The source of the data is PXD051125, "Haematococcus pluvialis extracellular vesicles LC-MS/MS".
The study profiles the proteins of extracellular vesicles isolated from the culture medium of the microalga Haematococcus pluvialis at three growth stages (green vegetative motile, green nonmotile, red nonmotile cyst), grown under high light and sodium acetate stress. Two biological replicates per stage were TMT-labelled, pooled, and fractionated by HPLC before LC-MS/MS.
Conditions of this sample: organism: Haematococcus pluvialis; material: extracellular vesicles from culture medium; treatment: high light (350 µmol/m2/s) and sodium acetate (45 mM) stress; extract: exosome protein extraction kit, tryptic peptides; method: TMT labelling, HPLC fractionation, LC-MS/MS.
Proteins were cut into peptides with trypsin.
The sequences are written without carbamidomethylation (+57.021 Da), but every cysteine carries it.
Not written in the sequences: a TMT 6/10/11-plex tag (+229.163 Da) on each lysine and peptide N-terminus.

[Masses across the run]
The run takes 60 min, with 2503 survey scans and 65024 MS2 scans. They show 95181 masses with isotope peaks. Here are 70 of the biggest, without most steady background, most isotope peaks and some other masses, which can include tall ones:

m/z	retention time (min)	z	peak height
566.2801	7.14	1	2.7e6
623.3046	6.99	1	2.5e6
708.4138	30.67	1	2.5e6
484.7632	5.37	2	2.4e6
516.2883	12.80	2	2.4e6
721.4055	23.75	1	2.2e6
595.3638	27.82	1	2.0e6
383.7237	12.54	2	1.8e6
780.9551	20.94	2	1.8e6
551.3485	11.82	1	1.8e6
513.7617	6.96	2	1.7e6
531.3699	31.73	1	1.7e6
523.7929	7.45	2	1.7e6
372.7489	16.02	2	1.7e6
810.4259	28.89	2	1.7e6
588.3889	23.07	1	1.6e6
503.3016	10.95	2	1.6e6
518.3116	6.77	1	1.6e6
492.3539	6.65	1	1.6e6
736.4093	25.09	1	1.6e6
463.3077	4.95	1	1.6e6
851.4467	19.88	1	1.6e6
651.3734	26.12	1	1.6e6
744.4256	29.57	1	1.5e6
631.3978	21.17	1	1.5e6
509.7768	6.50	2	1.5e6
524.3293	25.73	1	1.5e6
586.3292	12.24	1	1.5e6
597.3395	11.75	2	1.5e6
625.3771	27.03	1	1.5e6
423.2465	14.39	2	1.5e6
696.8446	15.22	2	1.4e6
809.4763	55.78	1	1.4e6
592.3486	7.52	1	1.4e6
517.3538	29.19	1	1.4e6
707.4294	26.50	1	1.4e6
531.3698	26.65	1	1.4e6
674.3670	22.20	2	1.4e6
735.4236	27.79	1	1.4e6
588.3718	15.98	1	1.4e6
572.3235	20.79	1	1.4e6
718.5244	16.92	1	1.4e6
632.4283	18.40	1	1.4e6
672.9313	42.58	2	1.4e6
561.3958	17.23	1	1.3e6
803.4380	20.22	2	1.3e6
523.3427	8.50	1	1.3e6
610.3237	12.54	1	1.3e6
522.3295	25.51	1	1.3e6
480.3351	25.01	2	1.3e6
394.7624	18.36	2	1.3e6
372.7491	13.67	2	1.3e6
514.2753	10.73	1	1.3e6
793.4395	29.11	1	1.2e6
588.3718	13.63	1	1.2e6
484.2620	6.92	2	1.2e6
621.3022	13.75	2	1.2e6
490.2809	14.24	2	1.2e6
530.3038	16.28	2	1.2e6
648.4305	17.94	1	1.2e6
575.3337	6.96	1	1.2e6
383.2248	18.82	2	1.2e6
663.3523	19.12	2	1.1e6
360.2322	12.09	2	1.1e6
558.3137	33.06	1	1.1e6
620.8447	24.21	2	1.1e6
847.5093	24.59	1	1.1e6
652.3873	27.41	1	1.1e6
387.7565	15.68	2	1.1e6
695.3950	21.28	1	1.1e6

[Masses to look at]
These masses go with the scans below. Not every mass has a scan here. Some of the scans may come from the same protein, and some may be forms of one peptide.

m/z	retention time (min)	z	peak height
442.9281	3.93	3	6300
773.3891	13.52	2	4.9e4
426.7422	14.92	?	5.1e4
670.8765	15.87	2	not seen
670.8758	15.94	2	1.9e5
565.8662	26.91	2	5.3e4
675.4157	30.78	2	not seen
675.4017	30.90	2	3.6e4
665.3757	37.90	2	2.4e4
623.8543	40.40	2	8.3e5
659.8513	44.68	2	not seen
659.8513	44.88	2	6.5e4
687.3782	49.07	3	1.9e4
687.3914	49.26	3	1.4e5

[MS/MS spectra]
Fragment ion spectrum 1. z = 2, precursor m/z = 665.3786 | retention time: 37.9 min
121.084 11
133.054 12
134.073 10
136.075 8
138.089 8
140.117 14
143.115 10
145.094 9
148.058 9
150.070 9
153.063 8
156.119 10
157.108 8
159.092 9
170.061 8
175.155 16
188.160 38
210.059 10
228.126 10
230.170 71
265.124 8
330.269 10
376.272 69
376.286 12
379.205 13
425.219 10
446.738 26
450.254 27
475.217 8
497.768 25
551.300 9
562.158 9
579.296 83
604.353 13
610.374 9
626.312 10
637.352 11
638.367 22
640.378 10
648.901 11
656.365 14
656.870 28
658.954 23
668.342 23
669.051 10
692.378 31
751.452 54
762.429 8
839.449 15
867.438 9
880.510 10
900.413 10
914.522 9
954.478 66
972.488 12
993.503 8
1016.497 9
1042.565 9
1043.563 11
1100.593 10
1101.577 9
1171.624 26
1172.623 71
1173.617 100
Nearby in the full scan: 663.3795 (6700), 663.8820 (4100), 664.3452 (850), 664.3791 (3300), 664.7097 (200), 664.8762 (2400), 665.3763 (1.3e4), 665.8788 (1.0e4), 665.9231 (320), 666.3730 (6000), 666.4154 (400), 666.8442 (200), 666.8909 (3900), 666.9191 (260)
What each peak is: y_1 (376.272); y_3 (638.367); y_4 (751.452); y_5 (880.510); y_6 (1043.563); b_2 (450.254); b_3 (579.296); b_4 (692.378); b_5 (839.449); b_6 (954.478); a_3 (551.300); precursor-H2O(2+) (656.365); precursor-NH3(2+) (656.870); immonium Y (136.075); whole tag (230.170)
Suggested sequence: GYELFDK
Confidence in the match: 0.99

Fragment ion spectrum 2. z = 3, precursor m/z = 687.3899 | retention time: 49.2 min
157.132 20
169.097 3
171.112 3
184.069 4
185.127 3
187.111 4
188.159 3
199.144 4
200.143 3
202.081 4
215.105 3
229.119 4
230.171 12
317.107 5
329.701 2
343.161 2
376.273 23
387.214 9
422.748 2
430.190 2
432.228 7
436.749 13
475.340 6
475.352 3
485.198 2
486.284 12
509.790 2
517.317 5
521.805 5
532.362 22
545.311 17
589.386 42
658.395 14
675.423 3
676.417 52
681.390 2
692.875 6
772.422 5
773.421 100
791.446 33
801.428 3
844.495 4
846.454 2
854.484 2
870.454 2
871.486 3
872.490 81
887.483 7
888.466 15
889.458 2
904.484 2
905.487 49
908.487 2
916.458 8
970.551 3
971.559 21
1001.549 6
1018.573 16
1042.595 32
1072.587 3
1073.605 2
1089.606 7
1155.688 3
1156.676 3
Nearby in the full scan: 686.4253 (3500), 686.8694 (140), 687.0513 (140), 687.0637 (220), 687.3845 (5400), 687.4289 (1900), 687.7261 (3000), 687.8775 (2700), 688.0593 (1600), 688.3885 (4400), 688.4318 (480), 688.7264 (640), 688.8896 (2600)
What each peak is: -
Suggested sequence: none found

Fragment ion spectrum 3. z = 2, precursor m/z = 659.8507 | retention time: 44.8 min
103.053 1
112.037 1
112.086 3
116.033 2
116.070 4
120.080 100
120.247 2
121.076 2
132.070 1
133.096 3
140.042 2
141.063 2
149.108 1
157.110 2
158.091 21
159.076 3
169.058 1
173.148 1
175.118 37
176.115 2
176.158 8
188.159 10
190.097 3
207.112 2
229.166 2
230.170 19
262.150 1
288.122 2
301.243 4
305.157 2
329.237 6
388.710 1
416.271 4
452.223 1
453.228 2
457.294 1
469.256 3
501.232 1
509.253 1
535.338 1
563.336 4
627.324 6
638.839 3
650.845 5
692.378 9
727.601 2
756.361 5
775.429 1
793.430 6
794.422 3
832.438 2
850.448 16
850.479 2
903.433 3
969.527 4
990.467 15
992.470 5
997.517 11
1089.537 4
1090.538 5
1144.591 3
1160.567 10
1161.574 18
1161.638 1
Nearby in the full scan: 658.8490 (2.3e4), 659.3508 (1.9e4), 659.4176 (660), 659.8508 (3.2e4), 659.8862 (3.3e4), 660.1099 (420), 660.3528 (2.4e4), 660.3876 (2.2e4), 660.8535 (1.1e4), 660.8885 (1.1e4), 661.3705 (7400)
What each peak is: y_1 (175.118); y_3 (469.256); y_5 (627.324); y_6 (756.361); y_7 (903.433); y_7(2+) (452.223); y_8 (990.467); b_1 (329.237); b_2 (416.271); b_3 (563.336); b_4 (692.378); b_5 (793.430); b_6 (850.448); b_7 (997.517); b_8 (1144.591); y_1-NH3 (158.091); y_2-NH3 (305.157); y_4-NH3 (509.253); b_6-H2O (832.438); a_1 (301.243); a_3 (535.338); a_7 (969.527); precursor-H2O(2+) (650.845); int. TG (159.076); immonium R-NH3 (112.086); immonium F (120.080); whole tag (230.170)
Suggested sequence: VSFETGFFR
Confidence in the match: 0.99

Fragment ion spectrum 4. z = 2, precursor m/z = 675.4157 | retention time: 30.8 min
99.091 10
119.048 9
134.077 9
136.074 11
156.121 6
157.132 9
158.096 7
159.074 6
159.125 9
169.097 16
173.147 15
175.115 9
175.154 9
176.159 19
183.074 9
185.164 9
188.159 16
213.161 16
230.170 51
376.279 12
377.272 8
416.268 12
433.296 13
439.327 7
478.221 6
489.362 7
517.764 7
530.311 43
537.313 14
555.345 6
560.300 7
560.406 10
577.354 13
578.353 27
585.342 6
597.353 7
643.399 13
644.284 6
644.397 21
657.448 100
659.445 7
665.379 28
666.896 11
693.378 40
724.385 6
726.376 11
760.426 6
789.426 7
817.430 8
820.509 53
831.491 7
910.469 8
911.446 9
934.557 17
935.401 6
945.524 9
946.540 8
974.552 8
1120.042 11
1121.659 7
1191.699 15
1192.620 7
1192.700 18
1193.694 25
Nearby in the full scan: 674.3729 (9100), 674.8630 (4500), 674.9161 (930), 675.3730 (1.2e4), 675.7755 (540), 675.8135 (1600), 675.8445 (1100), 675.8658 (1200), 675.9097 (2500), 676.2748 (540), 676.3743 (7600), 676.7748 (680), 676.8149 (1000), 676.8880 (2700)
What each peak is: y_1 (376.279); y_2 (489.362); y_3 (560.406); y_4 (657.448); y_5 (820.509); y_6 (934.557); b_2 (416.268); b_3 (530.311); b_4 (693.378); b_7 (974.552); a_4 (665.379); precursor-NH3(2+) (666.896); immonium Y (136.074); whole tag (230.170)
Suggested sequence: SVNYPALK
Confidence in the match: 0.98

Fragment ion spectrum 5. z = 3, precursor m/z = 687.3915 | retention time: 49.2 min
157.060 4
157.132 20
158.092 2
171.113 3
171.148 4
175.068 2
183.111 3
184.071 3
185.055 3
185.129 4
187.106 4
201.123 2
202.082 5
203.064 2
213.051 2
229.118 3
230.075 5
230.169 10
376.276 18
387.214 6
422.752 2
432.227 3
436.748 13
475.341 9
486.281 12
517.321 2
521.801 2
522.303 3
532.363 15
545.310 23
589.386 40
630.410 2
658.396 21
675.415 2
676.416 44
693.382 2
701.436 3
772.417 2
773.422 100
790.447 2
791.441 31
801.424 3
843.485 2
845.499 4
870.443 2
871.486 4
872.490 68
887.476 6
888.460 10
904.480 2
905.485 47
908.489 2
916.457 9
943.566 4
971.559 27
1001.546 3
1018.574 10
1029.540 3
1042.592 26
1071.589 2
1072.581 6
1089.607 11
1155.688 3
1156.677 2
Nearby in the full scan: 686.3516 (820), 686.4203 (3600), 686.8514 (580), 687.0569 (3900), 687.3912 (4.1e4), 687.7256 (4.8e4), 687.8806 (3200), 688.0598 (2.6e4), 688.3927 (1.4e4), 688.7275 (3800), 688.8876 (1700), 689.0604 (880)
What each peak is: y_1 (376.276); y_2 (475.341); y_7 (1018.574); y_8 (1089.607); y_8(2+) (545.310); y_15(2+) (872.490); b_6 (843.485); b_8 (971.559); b_9 (1042.592); y_4-NH3 (701.436); y_6-H2O (943.566); y_7-NH3 (1001.546); y_8-H2O (1071.589); y_8-NH3 (1072.581); whole tag (230.169)
Suggested sequence: SVGAWLGAAGQDRSVK
Confidence in the match: 0.50
Also possible: something unlisted - 0.50

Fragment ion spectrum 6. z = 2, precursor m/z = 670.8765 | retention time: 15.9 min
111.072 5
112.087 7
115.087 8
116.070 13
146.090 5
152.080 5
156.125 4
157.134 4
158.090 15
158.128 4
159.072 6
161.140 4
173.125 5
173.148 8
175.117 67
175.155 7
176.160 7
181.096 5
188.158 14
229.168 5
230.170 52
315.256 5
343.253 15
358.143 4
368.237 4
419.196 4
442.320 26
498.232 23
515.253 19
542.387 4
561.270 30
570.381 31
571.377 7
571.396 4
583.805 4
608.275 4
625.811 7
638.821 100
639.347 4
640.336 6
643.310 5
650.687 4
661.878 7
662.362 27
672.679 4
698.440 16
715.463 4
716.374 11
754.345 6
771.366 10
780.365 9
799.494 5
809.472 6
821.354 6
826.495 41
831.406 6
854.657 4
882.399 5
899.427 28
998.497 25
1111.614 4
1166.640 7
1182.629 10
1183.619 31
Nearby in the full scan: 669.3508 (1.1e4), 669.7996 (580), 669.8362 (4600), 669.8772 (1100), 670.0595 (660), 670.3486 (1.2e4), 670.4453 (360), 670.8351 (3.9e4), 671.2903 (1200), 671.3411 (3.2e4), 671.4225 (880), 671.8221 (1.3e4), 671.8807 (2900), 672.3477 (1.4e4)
What each peak is: y_1 (175.117); y_5 (515.253); y_6 (643.310); y_7 (771.366); y_8 (899.427); y_9 (998.497); b_1 (343.253); b_2 (442.320); b_3 (570.381); b_4 (698.440); b_5 (826.495); b_9 (1166.640); y_1-NH3 (158.090); y_5-NH3 (498.232); y_7-NH3 (754.345); y_8-NH3 (882.399); b_5-NH3 (809.472); a_1 (315.256); a_3 (542.387); precursor-H2O(2+) (661.878); precursor-NH3(2+) (662.362); immonium R-NH3 (112.087); whole tag (230.170)
Suggested sequence: LVQQQPGGER
Confidence in the match: 0.99

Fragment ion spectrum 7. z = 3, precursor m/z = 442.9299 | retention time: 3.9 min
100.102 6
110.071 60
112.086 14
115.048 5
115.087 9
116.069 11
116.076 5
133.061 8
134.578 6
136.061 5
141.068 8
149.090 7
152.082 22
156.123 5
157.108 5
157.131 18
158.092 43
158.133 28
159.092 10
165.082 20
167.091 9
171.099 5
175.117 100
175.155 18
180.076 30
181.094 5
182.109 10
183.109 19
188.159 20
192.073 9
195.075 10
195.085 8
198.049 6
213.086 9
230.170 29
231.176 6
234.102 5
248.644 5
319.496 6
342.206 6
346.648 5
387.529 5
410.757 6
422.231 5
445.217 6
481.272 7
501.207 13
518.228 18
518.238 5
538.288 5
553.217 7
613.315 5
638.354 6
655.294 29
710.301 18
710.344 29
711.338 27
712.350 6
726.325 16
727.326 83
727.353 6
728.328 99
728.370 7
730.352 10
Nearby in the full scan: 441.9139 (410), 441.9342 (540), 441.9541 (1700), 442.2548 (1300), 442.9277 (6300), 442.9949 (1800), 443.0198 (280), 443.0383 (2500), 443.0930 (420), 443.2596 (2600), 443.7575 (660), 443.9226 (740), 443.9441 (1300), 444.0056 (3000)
What each peak is: -
Suggested sequence: none found

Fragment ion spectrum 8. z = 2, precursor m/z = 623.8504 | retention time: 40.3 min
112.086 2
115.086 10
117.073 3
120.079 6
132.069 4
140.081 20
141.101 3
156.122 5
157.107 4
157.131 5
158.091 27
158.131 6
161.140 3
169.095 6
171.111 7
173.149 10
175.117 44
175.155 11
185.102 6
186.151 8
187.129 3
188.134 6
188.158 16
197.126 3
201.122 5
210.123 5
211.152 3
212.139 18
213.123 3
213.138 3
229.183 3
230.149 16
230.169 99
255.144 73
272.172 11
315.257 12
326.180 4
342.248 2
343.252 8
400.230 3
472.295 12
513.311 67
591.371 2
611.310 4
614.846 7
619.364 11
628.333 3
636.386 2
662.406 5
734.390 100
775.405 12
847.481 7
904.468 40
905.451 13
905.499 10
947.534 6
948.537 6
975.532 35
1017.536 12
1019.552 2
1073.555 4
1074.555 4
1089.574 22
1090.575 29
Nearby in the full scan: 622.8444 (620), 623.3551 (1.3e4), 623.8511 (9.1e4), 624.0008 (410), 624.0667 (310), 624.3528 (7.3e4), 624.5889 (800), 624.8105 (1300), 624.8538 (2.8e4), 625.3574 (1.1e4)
What each peak is: y_1 (175.117); y_2 (272.172); y_4 (400.230); y_5 (513.311); y_6 (628.333); y_7 (775.405); b_1 (343.252); b_2 (472.295); b_3 (619.364); b_4 (734.390); b_5 (847.481); b_7 (975.532); y_1-H2O (157.107); y_1-NH3 (158.091); y_2-NH3 (255.144); y_3-NH3 (326.180); y_6-NH3 (611.310); a_1 (315.257); a_3 (591.371); a_7 (947.534); precursor-H2O(2+) (614.846); int. AP-CO (141.101); int. AP (169.095); int. IG (171.111); immonium R-NH3 (112.086); immonium F (120.079); whole tag (230.169); a_7 13C (948.537)
Suggested sequence: IEFDIGAPR
Confidence in the match: 0.99

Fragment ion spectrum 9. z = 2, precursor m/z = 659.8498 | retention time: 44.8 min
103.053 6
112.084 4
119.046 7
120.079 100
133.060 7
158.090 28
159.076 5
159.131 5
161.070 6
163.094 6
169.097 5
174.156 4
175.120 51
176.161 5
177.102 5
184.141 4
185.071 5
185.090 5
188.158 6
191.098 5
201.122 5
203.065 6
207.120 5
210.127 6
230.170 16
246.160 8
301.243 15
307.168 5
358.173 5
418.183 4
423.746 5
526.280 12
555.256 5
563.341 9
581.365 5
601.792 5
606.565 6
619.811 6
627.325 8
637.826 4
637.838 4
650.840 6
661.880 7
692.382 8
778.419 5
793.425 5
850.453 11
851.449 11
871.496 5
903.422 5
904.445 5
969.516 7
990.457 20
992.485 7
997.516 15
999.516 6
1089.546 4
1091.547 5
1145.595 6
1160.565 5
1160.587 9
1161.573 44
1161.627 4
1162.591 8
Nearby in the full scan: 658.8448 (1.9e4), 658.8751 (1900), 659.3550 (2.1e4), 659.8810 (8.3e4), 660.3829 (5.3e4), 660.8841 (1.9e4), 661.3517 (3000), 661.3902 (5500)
Same precursor as scan 3 and at about the same time. Shared peaks include scan 3's b_4, b_5, b_6, b_7, y_1, y_5, y_7 and y_8.
What each peak is: y_1 (175.120); y_4 (526.280); y_5 (627.325); y_7 (903.422); y_8 (990.457); b_3 (563.341); b_4 (692.382); b_5 (793.425); b_6 (850.453); b_7 (997.516); y_1-NH3 (158.090); a_1 (301.243); precursor-H2O(2+) (650.840); int. TG (159.076); immonium F (120.079); whole tag (230.170); b_6 13C (851.449)
Suggested sequence: VSFETGFFR
Confidence in the match: 0.99

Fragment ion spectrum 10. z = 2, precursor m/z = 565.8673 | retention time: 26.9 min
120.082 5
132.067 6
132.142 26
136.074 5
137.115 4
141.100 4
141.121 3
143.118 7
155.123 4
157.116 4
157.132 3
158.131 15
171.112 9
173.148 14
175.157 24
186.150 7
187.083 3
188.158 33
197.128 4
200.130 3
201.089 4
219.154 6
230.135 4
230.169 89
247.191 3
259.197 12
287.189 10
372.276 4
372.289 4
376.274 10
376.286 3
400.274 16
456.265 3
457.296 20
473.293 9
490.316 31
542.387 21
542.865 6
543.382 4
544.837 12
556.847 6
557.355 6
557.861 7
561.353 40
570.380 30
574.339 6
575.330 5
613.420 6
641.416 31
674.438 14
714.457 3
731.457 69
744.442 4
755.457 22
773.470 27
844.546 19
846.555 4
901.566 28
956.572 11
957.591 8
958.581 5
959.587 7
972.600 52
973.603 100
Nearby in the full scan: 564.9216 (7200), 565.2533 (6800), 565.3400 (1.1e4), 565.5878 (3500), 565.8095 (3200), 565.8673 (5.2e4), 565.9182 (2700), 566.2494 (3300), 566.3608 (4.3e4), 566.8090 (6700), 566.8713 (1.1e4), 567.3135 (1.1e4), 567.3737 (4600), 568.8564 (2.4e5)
What each peak is: y_1 (376.274); y_2 (490.316); y_3 (561.353); y_4 (674.438); y_5 (731.457); y_6 (844.546); b_1 (287.189); b_2 (400.274); b_3 (457.296); b_4 (570.380); b_5 (641.416); b_6 (755.457); y_2-NH3 (473.293); a_1 (259.197); a_2 (372.276); a_4 (542.387); a_5 (613.420); precursor-NH3(2+) (557.355); whole tag (230.169); precursor-NH3(2+) 13C (557.861)
Suggested sequence: GIGLANK
Confidence in the match: 0.98

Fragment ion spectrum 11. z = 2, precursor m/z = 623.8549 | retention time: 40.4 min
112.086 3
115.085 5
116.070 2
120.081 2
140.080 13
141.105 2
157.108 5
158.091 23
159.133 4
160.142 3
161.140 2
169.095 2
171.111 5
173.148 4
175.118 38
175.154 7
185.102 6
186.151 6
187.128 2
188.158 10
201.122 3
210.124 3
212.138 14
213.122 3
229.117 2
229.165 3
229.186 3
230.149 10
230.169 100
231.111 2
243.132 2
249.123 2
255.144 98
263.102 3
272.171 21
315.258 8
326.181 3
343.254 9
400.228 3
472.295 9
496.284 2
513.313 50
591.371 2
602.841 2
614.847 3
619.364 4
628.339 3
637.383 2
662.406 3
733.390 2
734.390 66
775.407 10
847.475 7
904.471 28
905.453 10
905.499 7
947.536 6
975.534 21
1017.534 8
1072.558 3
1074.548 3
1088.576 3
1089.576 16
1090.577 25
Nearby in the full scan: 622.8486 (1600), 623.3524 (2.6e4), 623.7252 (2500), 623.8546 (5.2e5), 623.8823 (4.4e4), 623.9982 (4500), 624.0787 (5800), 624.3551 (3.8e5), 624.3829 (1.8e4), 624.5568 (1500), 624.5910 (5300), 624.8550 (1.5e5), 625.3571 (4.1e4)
The same precursor as scan 8 and at about the same time. Recurring here: that scan's b_5, b_7, y_1, y_2, y_4, y_5, y_6 and y_7.
What each peak is: y_1 (175.118); y_2 (272.171); y_4 (400.228); y_5 (513.313); y_6 (628.339); y_7 (775.407); b_1 (343.254); b_2 (472.295); b_3 (619.364); b_4 (734.390); b_5 (847.475); b_7 (975.534); y_1-H2O (157.108); y_1-NH3 (158.091); y_2-NH3 (255.144); y_3-NH3 (326.181); y_5-NH3 (496.284); a_1 (315.258); a_3 (591.371); a_7 (947.536); precursor-H2O(2+) (614.847); int. AP (169.095); int. IG (171.111); int. DI-CO (201.122); int. DI (229.117); int. FD (263.102); immonium R-NH3 (112.086); immonium F (120.081); whole tag (230.169)
Suggested sequence: IEFDIGAPR
Confidence in the match: 0.99

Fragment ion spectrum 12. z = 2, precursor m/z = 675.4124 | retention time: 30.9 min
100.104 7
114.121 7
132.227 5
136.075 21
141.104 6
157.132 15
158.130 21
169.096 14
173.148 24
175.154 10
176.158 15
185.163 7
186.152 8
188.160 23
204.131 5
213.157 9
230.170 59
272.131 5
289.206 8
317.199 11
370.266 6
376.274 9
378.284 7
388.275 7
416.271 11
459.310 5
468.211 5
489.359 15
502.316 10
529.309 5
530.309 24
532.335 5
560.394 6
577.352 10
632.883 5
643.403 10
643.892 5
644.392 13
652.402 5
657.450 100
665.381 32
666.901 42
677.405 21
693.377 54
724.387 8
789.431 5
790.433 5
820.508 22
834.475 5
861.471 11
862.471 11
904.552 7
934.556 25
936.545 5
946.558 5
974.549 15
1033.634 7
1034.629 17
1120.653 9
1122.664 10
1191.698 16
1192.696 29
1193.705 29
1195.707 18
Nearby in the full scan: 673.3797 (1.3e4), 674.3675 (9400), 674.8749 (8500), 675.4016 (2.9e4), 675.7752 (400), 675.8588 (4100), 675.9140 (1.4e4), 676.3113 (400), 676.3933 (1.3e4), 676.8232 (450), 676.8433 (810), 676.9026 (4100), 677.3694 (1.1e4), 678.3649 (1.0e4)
Same precursor as scan 4 and at about the same time. Shared peaks include that scan's b_4, b_7, y_1, y_2, y_3, y_4, y_5 and y_6.
What each peak is: y_1 (376.274); y_2 (489.359); y_3 (560.394); y_4 (657.450); y_5 (820.508); y_6 (934.556); y_7 (1033.634); b_1 (317.199); b_2 (416.271); b_3 (530.309); b_4 (693.377); b_5 (790.433); b_6 (861.471); b_7 (974.549); a_1 (289.206); a_2 (388.275); a_3 (502.316); a_4 (665.381); a_7 (946.558); precursor-NH3(2+) (666.901); int. PA-CO (141.104); int. PA (169.096); immonium Y (136.075); whole tag (230.170); b_6 13C (862.471)
Suggested sequence: SVNYPALK
Confidence in the match: 0.99

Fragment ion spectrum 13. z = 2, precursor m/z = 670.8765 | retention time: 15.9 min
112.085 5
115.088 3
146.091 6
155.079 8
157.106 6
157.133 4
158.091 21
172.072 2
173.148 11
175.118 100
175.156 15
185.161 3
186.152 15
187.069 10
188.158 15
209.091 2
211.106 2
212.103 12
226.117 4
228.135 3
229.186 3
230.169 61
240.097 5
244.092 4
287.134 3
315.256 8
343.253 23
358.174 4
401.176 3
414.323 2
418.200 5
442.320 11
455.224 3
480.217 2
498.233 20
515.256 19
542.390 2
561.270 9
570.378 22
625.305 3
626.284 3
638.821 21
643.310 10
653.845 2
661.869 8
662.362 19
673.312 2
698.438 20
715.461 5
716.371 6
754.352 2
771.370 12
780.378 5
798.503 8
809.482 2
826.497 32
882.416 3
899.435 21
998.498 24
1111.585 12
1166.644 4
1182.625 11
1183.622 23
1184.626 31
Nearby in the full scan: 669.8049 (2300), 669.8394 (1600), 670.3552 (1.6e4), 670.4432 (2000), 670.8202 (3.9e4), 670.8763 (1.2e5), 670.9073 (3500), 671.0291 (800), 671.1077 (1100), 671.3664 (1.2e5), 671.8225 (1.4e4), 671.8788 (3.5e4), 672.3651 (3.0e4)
The same precursor as scan 6 and at about the same time. Shared peaks include scan 6's b_5, b_9, y_1, y_5, y_6, y_7, y_8 and y_9.
What each peak is: y_1 (175.118); y_4 (418.200); y_5 (515.256); y_6 (643.310); y_7 (771.370); y_8 (899.435); y_9 (998.498); b_1 (343.253); b_2 (442.320); b_3 (570.378); b_4 (698.438); b_5 (826.497); b_9 (1166.644); y_1-H2O (157.106); y_1-NH3 (158.091); y_2-NH3 (287.134); y_4-NH3 (401.176); y_5-NH3 (498.233); y_6-H2O (625.305); y_6-NH3 (626.284); y_7-NH3 (754.352); y_8-NH3 (882.416); b_5-NH3 (809.482); a_1 (315.256); a_2 (414.323); a_3 (542.390); a_5 (798.503); precursor-H2O(2+) (661.869); precursor-NH3(2+) (662.362); int. PG (155.079); int. GE (187.069); int. PGG (212.103); int. QP (226.117); int. VQ (228.135); int. GGE (244.092); immonium R-NH3 (112.085); whole tag (230.169)
Suggested sequence: LVQQQPGGER
Confidence in the match: 0.99

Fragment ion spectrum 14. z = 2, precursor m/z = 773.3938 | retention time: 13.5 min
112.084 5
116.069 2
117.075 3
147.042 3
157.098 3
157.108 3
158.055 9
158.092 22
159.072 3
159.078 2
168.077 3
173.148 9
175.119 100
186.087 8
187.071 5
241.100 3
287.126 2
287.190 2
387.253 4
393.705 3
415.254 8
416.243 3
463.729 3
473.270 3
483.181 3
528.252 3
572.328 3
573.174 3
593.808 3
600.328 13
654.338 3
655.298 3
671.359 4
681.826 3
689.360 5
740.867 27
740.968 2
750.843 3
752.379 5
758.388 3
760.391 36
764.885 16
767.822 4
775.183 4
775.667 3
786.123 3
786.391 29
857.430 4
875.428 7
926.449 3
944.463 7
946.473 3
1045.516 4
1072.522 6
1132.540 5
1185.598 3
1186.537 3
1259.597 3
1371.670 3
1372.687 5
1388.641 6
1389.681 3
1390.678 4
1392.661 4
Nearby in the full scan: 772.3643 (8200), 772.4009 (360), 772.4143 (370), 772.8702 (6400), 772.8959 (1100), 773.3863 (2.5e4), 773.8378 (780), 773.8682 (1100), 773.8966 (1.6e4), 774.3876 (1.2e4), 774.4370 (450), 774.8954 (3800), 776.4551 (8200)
What each peak is: y_1 (175.119); y_6 (689.360); y_7 (760.391); y_8 (875.428); y_9 (946.473); y_12 (1259.597); b_1 (287.190); b_2 (415.254); b_4 (600.328); b_5 (671.359); b_6 (786.391); b_7 (857.430); b_8 (944.463); b_9 (1072.522); b_10 (1185.598); b_12 (1371.670); y_1-H2O (157.108); y_1-NH3 (158.092); b_5-NH3 (654.338); b_8-H2O (926.449); a_2 (387.253); precursor-NH3(2+) (764.885); int. AS (159.078); int. QG (186.087); int. AD (187.071)
Suggested sequence: GQGQADASQLADR
Confidence in the match: 0.99

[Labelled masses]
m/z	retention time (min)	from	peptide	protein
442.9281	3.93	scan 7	no label	-
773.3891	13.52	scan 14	GQGQADASQLADR	TPR_REGION domain-containing protein (A0A699YC03)
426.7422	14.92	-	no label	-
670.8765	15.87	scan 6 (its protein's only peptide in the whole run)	LVQQQPGGER	Hydroxyproline O-arabinosyltransferase-like domain-containing protein (A0A6A0A5M9) (rests on one peptide)
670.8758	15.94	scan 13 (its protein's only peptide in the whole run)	LVQQQPGGER	Hydroxyproline O-arabinosyltransferase-like domain-containing protein (A0A6A0A5M9) (rests on one peptide)
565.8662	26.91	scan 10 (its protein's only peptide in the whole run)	GIGLANK	GTP cyclohydrolase II (A0A6A0AF37) (rests on one peptide)
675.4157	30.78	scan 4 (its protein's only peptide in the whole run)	SVNYPALK	Glutaredoxin domain-containing protein (A0A699ZU61) (rests on one peptide)
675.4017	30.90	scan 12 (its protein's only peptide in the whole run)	SVNYPALK	Glutaredoxin domain-containing protein (A0A699ZU61) (rests on one peptide)
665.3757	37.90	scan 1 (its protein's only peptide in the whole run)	GYELFDK	PKS_ER domain-containing protein (A0A699YPH3) (rests on one peptide)
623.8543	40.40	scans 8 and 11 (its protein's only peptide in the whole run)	IEFDIGAPR	Sulfated surface glycoprotein 185 (A0A699ZQ94) (rests on one peptide)
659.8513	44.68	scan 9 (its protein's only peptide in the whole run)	VSFETGFFR	ornithine carbamoyltransferase (A0A699ZGG2) (rests on one peptide)
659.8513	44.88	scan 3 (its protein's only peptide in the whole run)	VSFETGFFR	ornithine carbamoyltransferase (A0A699ZGG2) (rests on one peptide)
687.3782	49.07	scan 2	no label	-
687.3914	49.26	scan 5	SVGAWLGAAGQDRSVK (uncertain)	TPR_REGION domain-containing protein (A0A699YC03), if the peptide is right